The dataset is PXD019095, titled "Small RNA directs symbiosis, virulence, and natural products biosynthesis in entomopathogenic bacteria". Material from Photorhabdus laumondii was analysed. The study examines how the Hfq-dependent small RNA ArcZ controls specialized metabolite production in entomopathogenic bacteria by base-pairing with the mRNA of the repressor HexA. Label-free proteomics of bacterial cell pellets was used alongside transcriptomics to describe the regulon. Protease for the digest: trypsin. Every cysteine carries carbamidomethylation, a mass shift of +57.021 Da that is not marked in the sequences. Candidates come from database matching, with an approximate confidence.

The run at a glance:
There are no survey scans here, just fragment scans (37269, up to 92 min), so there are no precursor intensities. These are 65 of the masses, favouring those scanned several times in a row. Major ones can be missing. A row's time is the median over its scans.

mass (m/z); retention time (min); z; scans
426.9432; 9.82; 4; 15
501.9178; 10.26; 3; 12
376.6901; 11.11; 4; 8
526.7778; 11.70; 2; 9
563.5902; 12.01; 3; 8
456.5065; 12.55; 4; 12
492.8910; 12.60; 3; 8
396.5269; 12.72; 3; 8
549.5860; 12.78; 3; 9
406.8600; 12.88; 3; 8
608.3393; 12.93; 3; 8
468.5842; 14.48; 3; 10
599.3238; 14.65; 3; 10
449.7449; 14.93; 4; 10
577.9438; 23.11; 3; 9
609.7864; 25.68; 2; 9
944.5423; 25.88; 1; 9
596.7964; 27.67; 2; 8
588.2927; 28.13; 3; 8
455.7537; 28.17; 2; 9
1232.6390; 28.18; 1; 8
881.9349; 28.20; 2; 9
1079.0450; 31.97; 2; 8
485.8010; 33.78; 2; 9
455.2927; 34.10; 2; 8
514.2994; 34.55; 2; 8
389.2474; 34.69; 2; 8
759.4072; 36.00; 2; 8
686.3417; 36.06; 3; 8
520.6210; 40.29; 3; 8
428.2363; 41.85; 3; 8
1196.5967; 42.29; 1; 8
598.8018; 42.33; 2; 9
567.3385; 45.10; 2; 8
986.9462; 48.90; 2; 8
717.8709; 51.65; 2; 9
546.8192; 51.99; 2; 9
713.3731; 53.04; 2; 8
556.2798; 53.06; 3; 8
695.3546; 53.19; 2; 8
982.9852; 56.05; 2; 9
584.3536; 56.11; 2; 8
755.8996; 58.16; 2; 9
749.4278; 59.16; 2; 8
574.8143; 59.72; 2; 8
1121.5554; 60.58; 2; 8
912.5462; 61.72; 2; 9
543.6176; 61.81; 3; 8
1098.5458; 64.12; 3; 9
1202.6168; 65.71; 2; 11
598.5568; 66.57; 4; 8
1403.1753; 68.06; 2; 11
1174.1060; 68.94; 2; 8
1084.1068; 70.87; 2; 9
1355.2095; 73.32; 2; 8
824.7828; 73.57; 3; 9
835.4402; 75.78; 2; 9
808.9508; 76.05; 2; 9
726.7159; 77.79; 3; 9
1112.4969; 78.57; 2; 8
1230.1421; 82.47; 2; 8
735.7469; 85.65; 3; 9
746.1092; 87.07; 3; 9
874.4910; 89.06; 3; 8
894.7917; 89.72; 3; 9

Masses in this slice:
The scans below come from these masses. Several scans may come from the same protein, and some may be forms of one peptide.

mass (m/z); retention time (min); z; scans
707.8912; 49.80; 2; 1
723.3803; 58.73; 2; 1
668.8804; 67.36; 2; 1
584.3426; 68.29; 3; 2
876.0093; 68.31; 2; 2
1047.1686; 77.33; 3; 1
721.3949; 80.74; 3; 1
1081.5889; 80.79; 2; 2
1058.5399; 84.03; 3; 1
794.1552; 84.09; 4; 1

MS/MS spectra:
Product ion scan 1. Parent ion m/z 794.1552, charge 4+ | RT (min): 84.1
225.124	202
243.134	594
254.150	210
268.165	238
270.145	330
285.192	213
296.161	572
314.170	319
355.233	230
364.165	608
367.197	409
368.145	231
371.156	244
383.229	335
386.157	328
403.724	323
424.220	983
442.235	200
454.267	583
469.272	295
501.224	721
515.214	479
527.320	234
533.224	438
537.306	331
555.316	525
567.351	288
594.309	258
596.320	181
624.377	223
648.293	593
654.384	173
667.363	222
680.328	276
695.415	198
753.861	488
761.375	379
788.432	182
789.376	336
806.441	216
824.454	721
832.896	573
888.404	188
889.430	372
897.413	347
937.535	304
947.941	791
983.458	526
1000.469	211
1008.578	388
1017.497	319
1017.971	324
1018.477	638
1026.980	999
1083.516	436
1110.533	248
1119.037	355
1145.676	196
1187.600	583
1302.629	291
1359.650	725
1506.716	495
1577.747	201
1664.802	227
ID: ELAAGLPTAIAISATESAFGDGLQQLFHCGK 99%
Marked peaks: 364.165: y3, 501.224: y4, 648.293: y5, 761.375: y6, 889.430: y7, 1017.497: y8, 1187.600: y10, 594.309: y10^2, 1302.629: y11, 1359.650: y12, 680.328: y12^2, 1506.716: y13, 753.861: y13^2, 1577.747: y14, 789.376: y14^2, 1664.802: y15, 832.896: y15^2, 897.413: y16^2, 947.941: y17^2, 983.458: y18^2, 1026.980: y19^2, 1083.516: y20^2, 1119.037: y21^2, 243.134: b2, 314.170: b3, 442.235: b5, 555.316: b6, 824.454: b9, 937.535: b10, 1008.578: b11, 1000.469: y8-17, 888.404: y16-18^2, 1017.971: y19-18^2, 1110.533: y21-17^2, 225.124: b2-18, 296.161: b3-18, 367.197: b4-18, 424.220: b5-18, 537.306: b6-18, 806.441: b9-18, 527.320: a6, 268.165: internal-GLP, 270.145: internal-PTA, 383.229: internal-LPTA, 454.267: internal-PTAIA, 567.351: internal-PTAIAI, 1018.477: y19-18^2 M+1

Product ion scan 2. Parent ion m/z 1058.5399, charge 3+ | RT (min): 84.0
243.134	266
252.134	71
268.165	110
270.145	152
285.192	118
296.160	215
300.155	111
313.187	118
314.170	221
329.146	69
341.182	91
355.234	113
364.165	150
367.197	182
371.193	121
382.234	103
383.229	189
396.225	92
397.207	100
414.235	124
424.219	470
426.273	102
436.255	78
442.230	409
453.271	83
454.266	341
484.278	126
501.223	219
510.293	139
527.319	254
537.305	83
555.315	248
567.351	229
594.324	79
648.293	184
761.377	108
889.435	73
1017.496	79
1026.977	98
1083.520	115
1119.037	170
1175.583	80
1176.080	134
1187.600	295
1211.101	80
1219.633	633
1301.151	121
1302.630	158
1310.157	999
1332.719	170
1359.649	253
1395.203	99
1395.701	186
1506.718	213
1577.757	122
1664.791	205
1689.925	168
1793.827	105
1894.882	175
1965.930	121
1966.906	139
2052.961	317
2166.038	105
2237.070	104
Same neutral mass as scan 1, in a different charge state and at about the same time. Shared peaks include scan 1's y11, y12, y13, y14, y15, y19^2, y20^2 and y21^2.
ID: ELAAGLPTAIAISATESAFGDGLQQLFHCGK 99%
Marked peaks: 364.165: y3, 501.223: y4, 648.293: y5, 761.377: y6, 889.435: y7, 1017.496: y8, 1187.600: y10, 1302.630: y11, 1359.649: y12, 1506.718: y13, 1577.757: y14, 1664.791: y15, 1793.827: y16, 1894.882: y17, 1965.930: y18, 2052.961: y19, 1026.977: y19^2, 2166.038: y20, 1083.520: y20^2, 2237.070: y21, 1119.037: y21^2, 1175.583: y22^2, 1211.101: y23^2, 1310.157: y25^2, 1395.203: y27^2, 243.134: b2, 314.170: b3, 442.230: b5, 555.315: b6, 1301.151: y25-18^2, 296.160: b3-18, 367.197: b4-18, 424.219: b5-18, 537.305: b6-18, 414.235: a5, 527.319: a6, 252.134: internal-PTA-18, 268.165: internal-GLP, 270.145: internal-PTA, 313.187: internal-LAAG, 383.229: internal-LPTA, 454.266: internal-PTAIA, 567.351: internal-PTAIAI, 1176.080: y22^2 M+1, 1395.701: y27^2 M+1, 1966.906: y18 M+1

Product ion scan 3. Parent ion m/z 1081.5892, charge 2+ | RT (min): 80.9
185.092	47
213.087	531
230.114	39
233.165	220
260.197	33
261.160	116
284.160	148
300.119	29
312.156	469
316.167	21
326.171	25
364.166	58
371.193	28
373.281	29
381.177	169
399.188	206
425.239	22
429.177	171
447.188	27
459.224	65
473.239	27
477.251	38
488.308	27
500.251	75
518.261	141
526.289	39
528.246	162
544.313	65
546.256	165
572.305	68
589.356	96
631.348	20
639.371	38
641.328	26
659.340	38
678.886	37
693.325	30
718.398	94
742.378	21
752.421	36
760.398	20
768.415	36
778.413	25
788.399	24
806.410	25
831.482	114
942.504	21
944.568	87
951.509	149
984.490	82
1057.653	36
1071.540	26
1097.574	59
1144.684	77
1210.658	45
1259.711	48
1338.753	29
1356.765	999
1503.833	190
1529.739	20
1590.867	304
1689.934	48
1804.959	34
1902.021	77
ID: FLPDVSFPDSLLLETDLIK 99%
Marked peaks: 260.197: y2, 373.281: y3, 488.308: y4, 589.356: y5, 718.398: y6, 831.482: y7, 944.568: y8, 1057.653: y9, 1144.684: y10, 1259.711: y11, 1356.765: y12, 678.886: y12^2, 1503.833: y13, 752.421: y13^2, 1590.867: y14, 1689.934: y15, 1804.959: y16, 1902.021: y17, 951.509: y17^2, 261.160: b2, 473.239: b4, 572.305: b5, 659.340: b6, 806.410: b7, 1338.753: y12-18, 942.504: y17-18^2, 641.328: b6-18, 788.399: b7-18, 233.165: a2, 544.313: a5, 631.348: a6, 778.413: a7, 185.092: internal-PD-28, 213.087: internal-PD, 300.119: internal-PDS, 312.156: internal-PDV, 326.171: internal-LPD, 399.188: internal-PDVS, 425.239: internal-LPDV, 447.188: internal-SFPD, 526.289: internal-PDSLL, 546.256: internal-PDVSF, 639.371: internal-PDSLLL

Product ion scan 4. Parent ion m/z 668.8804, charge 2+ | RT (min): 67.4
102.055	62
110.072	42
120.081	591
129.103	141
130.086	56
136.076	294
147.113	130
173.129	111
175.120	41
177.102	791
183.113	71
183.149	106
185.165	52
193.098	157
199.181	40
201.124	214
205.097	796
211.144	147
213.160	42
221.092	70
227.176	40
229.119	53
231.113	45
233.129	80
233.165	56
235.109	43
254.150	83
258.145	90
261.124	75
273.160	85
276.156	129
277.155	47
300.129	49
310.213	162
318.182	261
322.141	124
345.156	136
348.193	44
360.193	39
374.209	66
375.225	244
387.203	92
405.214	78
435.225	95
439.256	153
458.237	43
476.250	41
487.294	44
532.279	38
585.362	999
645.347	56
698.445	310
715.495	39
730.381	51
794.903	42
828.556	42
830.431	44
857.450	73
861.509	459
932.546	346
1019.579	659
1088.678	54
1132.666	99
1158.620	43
ID: GFLSAYLPIVEK 99%
Marked peaks: 147.113: y1, 276.156: y2, 375.225: y3, 585.362: y5, 698.445: y6, 861.509: y7, 932.546: y8, 1019.579: y9, 1132.666: y10, 205.097: b2, 318.182: b3, 405.214: b4, 476.250: b5, 129.103: y1-18, 130.086: y1-17, 258.145: y2-18, 387.203: b4-18, 458.237: b5-18, 177.102: a2, 173.129: internal-LS-28, 183.113: internal-LS-18, 183.149: internal-LP-28, 185.165: internal-IV-28, 201.124: internal-LS, 211.144: internal-LP, 213.160: internal-IV, 229.119: internal-VE, 235.109: internal-AY, 277.155: internal-YL, 310.213: internal-PIV, 322.141: internal-SAY, 348.193: internal-FLS, 374.209: internal-YLP, 435.225: internal-LSAY, 439.256: internal-PIVE, 487.294: internal-YLPI, 102.055: immonium E, 120.081: immonium F, 136.076: immonium Y

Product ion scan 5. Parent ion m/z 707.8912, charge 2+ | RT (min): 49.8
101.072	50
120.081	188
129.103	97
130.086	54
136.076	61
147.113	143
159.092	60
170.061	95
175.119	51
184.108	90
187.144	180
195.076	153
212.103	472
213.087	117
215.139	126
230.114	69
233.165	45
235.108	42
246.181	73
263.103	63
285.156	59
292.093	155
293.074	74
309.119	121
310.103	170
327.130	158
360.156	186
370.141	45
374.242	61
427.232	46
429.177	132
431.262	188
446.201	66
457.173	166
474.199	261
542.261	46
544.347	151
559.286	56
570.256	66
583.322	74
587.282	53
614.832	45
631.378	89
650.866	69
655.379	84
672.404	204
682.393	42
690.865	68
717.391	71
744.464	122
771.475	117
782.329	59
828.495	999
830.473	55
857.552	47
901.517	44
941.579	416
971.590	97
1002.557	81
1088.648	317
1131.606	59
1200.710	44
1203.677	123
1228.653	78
ID: NPDFIGVQLGGAVK 99%
Marked peaks: 147.113: y1, 246.181: y2, 374.242: y4, 431.262: y5, 544.347: y6, 672.404: y7, 771.475: y8, 828.495: y9, 941.579: y10, 1088.648: y11, 1203.677: y12, 650.866: y13^2, 212.103: b2, 327.130: b3, 474.199: b4, 587.282: b5, 129.103: y1-18, 130.086: y1-17, 655.379: y7-17, 195.076: b2-17, 309.119: b3-18, 310.103: b3-17, 457.173: b4-17, 570.256: b5-17, 184.108: a2, 446.201: a4, 559.286: a5, 213.087: internal-PD, 235.108: internal-DF-28, 263.103: internal-DF, 285.156: internal-GVQ, 360.156: internal-PDF, 101.072: immonium Q, 120.081: immonium F
Likely interfering peptide: TLTQNILGNTLVK/2 at m/z 707.92, with 215.139: b2, 631.378: y6, 744.464: y7, 857.552: y8, 971.590: y9, 1200.710: y11

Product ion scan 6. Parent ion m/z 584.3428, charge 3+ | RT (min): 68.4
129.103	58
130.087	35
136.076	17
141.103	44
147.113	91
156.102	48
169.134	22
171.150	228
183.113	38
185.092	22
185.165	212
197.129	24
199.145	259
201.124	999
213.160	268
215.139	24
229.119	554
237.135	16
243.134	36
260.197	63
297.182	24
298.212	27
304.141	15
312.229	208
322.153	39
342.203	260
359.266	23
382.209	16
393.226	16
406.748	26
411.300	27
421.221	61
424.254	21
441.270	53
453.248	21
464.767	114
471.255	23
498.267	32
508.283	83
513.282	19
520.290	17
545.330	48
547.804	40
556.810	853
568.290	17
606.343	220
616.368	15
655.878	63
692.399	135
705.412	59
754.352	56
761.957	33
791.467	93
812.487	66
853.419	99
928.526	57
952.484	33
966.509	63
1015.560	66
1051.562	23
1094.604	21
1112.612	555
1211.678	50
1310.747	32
ID: DILVVVPSHVFGEVLK 99%
Marked peaks: 147.113: y1, 260.197: y2, 359.266: y3, 545.330: y5, 692.399: y6, 791.467: y7, 928.526: y8, 464.767: y8^2, 1015.560: y9, 508.283: y9^2, 1112.612: y10, 556.810: y10^2, 1211.678: y11, 606.343: y11^2, 1310.747: y12, 655.878: y12^2, 705.412: y13^2, 761.957: y14^2, 229.119: b2, 342.203: b3, 441.270: b4, 129.103: y1-18, 130.087: y1-17, 1094.604: y10-18, 547.804: y10-18^2, 201.124: a2, 169.134: internal-VP-28, 171.150: internal-VV-28, 185.092: internal-PS, 185.165: internal-LV-28, 197.129: internal-VP, 199.145: internal-VV, 213.160: internal-LV, 237.135: internal-HV, 298.212: internal-VVV, 304.141: internal-PSH-18, 312.229: internal-LVV, 322.153: internal-PSH, 411.300: internal-LVVV, 421.221: internal-VPSH, 568.290: internal-PSHVF

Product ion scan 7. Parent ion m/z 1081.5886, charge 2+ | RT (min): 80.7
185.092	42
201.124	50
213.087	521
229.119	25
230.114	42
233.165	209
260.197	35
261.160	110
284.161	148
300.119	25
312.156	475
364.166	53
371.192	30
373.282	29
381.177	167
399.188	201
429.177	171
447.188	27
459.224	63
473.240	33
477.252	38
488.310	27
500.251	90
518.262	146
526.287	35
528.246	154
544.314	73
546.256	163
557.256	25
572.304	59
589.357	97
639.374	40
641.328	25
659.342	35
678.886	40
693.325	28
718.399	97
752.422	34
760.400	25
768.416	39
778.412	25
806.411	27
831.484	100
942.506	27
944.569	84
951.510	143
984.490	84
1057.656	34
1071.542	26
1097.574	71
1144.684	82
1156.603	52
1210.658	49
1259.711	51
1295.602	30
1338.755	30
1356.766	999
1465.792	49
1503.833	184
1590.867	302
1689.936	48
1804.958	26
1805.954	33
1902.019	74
The same precursor as scan 3 and at about the same time. The peaks in common include that scan's y12^2, y13, y13^2, y14, y15, y16, y17 and y17^2.
ID: FLPDVSFPDSLLLETDLIK 99%
Marked peaks: 260.197: y2, 373.282: y3, 488.310: y4, 589.357: y5, 718.399: y6, 831.484: y7, 944.569: y8, 1057.656: y9, 1144.684: y10, 1259.711: y11, 1356.766: y12, 678.886: y12^2, 1503.833: y13, 752.422: y13^2, 1590.867: y14, 1689.936: y15, 1804.958: y16, 1902.019: y17, 951.510: y17^2, 261.160: b2, 473.240: b4, 572.304: b5, 659.342: b6, 806.411: b7, 1338.755: y12-18, 942.506: y17-18^2, 641.328: b6-18, 233.165: a2, 544.314: a5, 778.412: a7, 185.092: internal-PD-28, 201.124: internal-SL, 213.087: internal-PD, 229.119: internal-DL, 300.119: internal-PDS, 312.156: internal-PDV, 399.188: internal-PDVS, 447.188: internal-SFPD, 526.287: internal-PDSLL, 546.256: internal-PDVSF, 639.374: internal-PDSLLL, 1805.954: y16 M+1

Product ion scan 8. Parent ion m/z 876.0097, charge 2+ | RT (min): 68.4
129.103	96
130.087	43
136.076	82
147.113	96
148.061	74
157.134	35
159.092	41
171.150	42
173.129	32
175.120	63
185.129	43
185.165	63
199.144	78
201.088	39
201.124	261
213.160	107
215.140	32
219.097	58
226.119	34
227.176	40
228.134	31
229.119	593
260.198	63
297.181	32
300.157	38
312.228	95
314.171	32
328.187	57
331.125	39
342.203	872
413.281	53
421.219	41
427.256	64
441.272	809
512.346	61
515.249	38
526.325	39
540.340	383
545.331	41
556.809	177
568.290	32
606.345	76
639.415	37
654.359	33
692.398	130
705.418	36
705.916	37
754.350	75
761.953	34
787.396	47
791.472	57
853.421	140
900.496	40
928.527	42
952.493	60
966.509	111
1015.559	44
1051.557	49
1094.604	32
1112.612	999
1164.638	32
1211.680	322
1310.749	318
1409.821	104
The same neutral mass as scan 6, in a different charge state and at about the same time. The peaks in common include that scan's y9, y10, y10^2, y11, y11^2, y12, y13^2 and y14^2.
ID: DILVVVPSHVFGEVLK 99%
Marked peaks: 147.113: y1, 260.198: y2, 545.331: y5, 692.398: y6, 791.472: y7, 928.527: y8, 1015.559: y9, 1112.612: y10, 556.809: y10^2, 1211.680: y11, 606.345: y11^2, 1310.749: y12, 1409.821: y13, 705.418: y13^2, 761.953: y14^2, 229.119: b2, 342.203: b3, 441.272: b4, 540.340: b5, 639.415: b6, 129.103: y1-18, 130.087: y1-17, 1094.604: y10-18, 201.124: a2, 413.281: a4, 512.346: a5, 171.150: internal-VV-28, 185.165: internal-LV-28, 199.144: internal-VV, 213.160: internal-LV, 227.176: internal-IL, 312.228: internal-LVV, 421.219: internal-VPSH, 568.290: internal-PSHVF, 705.916: y13^2 M+1

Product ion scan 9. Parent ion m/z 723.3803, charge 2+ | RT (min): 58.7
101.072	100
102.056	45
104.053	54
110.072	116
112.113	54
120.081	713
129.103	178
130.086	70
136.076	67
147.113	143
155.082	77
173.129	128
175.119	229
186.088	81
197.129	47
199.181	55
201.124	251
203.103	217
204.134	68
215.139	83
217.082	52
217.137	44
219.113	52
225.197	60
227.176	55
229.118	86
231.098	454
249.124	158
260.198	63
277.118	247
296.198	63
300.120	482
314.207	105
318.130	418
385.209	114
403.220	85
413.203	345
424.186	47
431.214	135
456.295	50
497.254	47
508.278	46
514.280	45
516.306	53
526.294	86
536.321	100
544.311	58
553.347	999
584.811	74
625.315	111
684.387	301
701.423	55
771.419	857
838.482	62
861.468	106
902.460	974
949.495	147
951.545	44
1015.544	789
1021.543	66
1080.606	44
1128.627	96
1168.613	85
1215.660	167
ID: TESILMSMPPLAR 99%
Marked peaks: 175.119: y1, 456.295: y4, 553.347: y5, 684.387: y6, 771.419: y7, 902.460: y8, 1015.544: y9, 508.278: y9^2, 1128.627: y10, 1215.660: y11, 231.098: b2, 318.130: b3, 431.214: b4, 536.321: y5-17, 300.120: b3-18, 413.203: b4-18, 203.103: a2, 403.220: a4, 173.129: internal-SI-28, 199.181: internal-IL-28, 201.124: internal-SI, 217.082: internal-ES, 227.176: internal-IL, 296.198: internal-SIL-18, 314.207: internal-SIL, 102.056: immonium E, 104.053: immonium M
Likely interfering peptide: VM(ox)IHQPLGGFQGQATDIEIHAQEILK/4 at m/z 723.13, with 147.113: y1, 260.198: y2, 497.254: b4, 625.315: b5, 701.423: y6, 838.482: y7, 949.495: b9, 1080.606: y9

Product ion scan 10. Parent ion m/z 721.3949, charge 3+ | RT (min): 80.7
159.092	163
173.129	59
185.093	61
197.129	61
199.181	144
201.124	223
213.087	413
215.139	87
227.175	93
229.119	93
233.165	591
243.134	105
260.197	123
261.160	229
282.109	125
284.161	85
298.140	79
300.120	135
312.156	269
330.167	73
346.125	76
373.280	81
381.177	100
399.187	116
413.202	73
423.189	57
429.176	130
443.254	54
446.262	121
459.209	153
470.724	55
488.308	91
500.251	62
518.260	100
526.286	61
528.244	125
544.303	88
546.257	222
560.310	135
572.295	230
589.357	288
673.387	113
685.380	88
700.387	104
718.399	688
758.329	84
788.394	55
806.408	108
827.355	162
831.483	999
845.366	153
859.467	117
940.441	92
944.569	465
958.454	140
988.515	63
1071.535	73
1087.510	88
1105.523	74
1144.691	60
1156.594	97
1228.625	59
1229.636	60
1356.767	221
The same neutral mass as scan 7, in a different charge state and at about the same time. The peaks in common include scan 7's y3, y4, y5, y6, y7, y8, y10 and y12.
ID: FLPDVSFPDSLLLETDLIK 99%
Marked peaks: 260.197: y2, 373.280: y3, 488.308: y4, 589.357: y5, 718.399: y6, 831.483: y7, 944.569: y8, 1144.691: y10, 1356.767: y12, 261.160: b2, 806.408: b7, 1105.523: b10, 700.387: y6-18, 788.394: b7-18, 1087.510: b10-18, 233.165: a2, 173.129: internal-SL-28, 185.093: internal-PD-28, 199.181: internal-LL-28, 201.124: internal-SL, 213.087: internal-PD, 215.139: internal-LE-28, 227.175: internal-LL, 229.119: internal-DL, 243.134: internal-LE, 282.109: internal-PDS-18, 300.120: internal-PDS, 312.156: internal-PDV, 330.167: internal-TDL, 346.125: internal-ETD, 399.187: internal-PDVS, 413.202: internal-PDSL, 443.254: internal-TDLI, 459.209: internal-LETD, 526.286: internal-PDSLL, 546.257: internal-PDVSF

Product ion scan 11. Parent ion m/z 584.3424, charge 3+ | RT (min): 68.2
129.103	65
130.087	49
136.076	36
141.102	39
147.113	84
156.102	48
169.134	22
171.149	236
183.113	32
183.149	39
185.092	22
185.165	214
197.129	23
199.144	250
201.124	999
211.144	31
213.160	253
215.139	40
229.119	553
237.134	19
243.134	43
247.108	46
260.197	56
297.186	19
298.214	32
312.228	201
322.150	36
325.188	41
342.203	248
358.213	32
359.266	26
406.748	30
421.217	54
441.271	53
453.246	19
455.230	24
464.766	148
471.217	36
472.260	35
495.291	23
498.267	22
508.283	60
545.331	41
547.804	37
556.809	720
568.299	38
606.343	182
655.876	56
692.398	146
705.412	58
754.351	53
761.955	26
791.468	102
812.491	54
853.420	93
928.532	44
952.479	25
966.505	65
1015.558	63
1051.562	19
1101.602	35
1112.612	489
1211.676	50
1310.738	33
Same neutral mass as scan 8, in a different charge state and at about the same time. Shared peaks include that scan's y9, y10, y10^2, y11, y11^2, y12, y13^2 and y14^2.
ID: DILVVVPSHVFGEVLK 99%
Marked peaks: 147.113: y1, 260.197: y2, 359.266: y3, 545.331: y5, 692.398: y6, 791.468: y7, 928.532: y8, 464.766: y8^2, 1015.558: y9, 508.283: y9^2, 1112.612: y10, 556.809: y10^2, 1211.676: y11, 606.343: y11^2, 1310.738: y12, 655.876: y12^2, 705.412: y13^2, 761.955: y14^2, 229.119: b2, 342.203: b3, 441.271: b4, 129.103: y1-18, 130.087: y1-17, 547.804: y10-18^2, 201.124: a2, 169.134: internal-VP-28, 171.149: internal-VV-28, 185.092: internal-PS, 185.165: internal-LV-28, 197.129: internal-VP, 199.144: internal-VV, 213.160: internal-LV, 237.134: internal-HV, 298.214: internal-VVV, 312.228: internal-LVV, 322.150: internal-PSH, 421.217: internal-VPSH

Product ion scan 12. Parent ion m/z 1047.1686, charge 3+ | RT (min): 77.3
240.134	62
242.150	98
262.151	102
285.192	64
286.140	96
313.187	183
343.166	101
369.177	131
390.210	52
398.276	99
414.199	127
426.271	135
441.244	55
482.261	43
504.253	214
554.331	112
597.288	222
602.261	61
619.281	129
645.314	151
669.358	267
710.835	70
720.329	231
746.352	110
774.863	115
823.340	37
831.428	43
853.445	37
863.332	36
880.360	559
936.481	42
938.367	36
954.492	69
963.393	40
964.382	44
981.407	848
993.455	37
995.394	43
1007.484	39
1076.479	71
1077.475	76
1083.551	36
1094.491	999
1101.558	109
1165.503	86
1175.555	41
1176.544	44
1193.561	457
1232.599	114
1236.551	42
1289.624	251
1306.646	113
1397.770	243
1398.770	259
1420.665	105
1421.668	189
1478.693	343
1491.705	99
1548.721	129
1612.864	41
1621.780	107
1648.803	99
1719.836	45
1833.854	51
ID: LGAALGADPSTFMGMAGLGDLVLTCTDNQSR 99%
Marked peaks: 262.151: y2, 390.210: y3, 504.253: y4, 619.281: y5, 720.329: y6, 880.360: y7, 981.407: y8, 1094.491: y9, 1193.561: y10, 597.288: y10^2, 1306.646: y11, 1421.668: y12, 1478.693: y13, 1648.803: y15, 1719.836: y16, 242.150: b3, 313.187: b4, 426.271: b5, 554.331: b7, 669.358: b8, 853.445: b10, 954.492: b11, 1101.558: b12, 1232.599: b13, 1289.624: b14, 1420.665: b15, 1491.705: b16, 1548.721: b17, 1833.854: b20, 863.332: y7-17, 963.393: y8-18, 964.382: y8-17, 1076.479: y9-18, 1077.475: y9-17, 1175.555: y10-18, 1176.544: y10-17, 645.314: y11-17^2, 936.481: b11-18, 1083.551: b12-18, 285.192: a4, 398.276: a5, 286.140: internal-PST, 343.166: internal-GLGD

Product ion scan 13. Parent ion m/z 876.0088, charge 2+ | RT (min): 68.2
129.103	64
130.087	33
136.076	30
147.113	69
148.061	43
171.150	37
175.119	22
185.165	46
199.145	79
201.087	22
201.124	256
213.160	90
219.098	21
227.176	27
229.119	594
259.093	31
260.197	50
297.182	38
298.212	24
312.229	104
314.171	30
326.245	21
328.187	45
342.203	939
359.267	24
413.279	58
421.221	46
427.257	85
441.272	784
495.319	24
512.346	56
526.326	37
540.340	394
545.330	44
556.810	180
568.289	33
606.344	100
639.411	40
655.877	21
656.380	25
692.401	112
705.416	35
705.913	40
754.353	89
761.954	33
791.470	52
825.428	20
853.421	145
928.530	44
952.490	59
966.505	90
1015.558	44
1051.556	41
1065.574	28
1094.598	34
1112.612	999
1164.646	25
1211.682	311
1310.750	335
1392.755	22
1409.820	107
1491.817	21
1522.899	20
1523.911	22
The same precursor as scan 8 and at about the same time. The peaks in common include that scan's y10, y10^2, y11, y11^2, y12, y13, y13^2 and y14^2.
ID: DILVVVPSHVFGEVLK 99%
Marked peaks: 147.113: y1, 260.197: y2, 359.267: y3, 545.330: y5, 692.401: y6, 791.470: y7, 928.530: y8, 1015.558: y9, 1112.612: y10, 556.810: y10^2, 1211.682: y11, 606.344: y11^2, 1310.750: y12, 655.877: y12^2, 1409.820: y13, 705.416: y13^2, 1522.899: y14, 761.954: y14^2, 229.119: b2, 342.203: b3, 441.272: b4, 540.340: b5, 639.411: b6, 1392.755: b13, 1491.817: b14, 129.103: y1-18, 130.087: y1-17, 1094.598: y10-18, 201.124: a2, 413.279: a4, 512.346: a5, 171.150: internal-VV-28, 185.165: internal-LV-28, 199.145: internal-VV, 213.160: internal-LV, 227.176: internal-IL, 298.212: internal-VVV, 312.229: internal-LVV, 326.245: internal-ILV, 421.221: internal-VPSH, 568.289: internal-PSHVF, 656.380: y12^2 M+1, 705.913: y13^2 M+1, 1523.911: y14 M+1

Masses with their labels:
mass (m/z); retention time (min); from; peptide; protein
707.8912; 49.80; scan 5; NPDFIGVQLGGAVK; gpsA
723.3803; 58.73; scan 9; TESILMSMPPLAR; hemF
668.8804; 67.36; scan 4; GFLSAYLPIVEK; hemF
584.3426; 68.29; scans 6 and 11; DILVVVPSHVFGEVLK; gpsA
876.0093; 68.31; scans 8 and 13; DILVVVPSHVFGEVLK; gpsA
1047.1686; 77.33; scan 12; LGAALGADPSTFMGMAGLGDLVLTCTDNQSR; gpsA
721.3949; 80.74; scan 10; FLPDVSFPDSLLLETDLIK; gpsA
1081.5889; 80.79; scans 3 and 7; FLPDVSFPDSLLLETDLIK; gpsA
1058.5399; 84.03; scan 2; ELAAGLPTAIAISATESAFGDGLQQLFHCGK; gpsA
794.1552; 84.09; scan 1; ELAAGLPTAIAISATESAFGDGLQQLFHCGK; gpsA

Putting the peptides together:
- Scans 1, 2, 3, 5, 6, 7, 8, 10, 11, 12 and 13: 5 peptides of Glycerol-3-phosphate dehydrogenase [NAD(P)+] (gpsA, Q7MY54). These scans cover residues 52-70, 77-92, 144-174, 181-194 and 228-258 of its 340 residues.
- Scans 4 and 9: 2 peptides of Oxygen-dependent coproporphyrinogen-III oxidase (hemF, Q7N6Z9). These scans cover residues 210-221 and 263-275 of its 302 residues.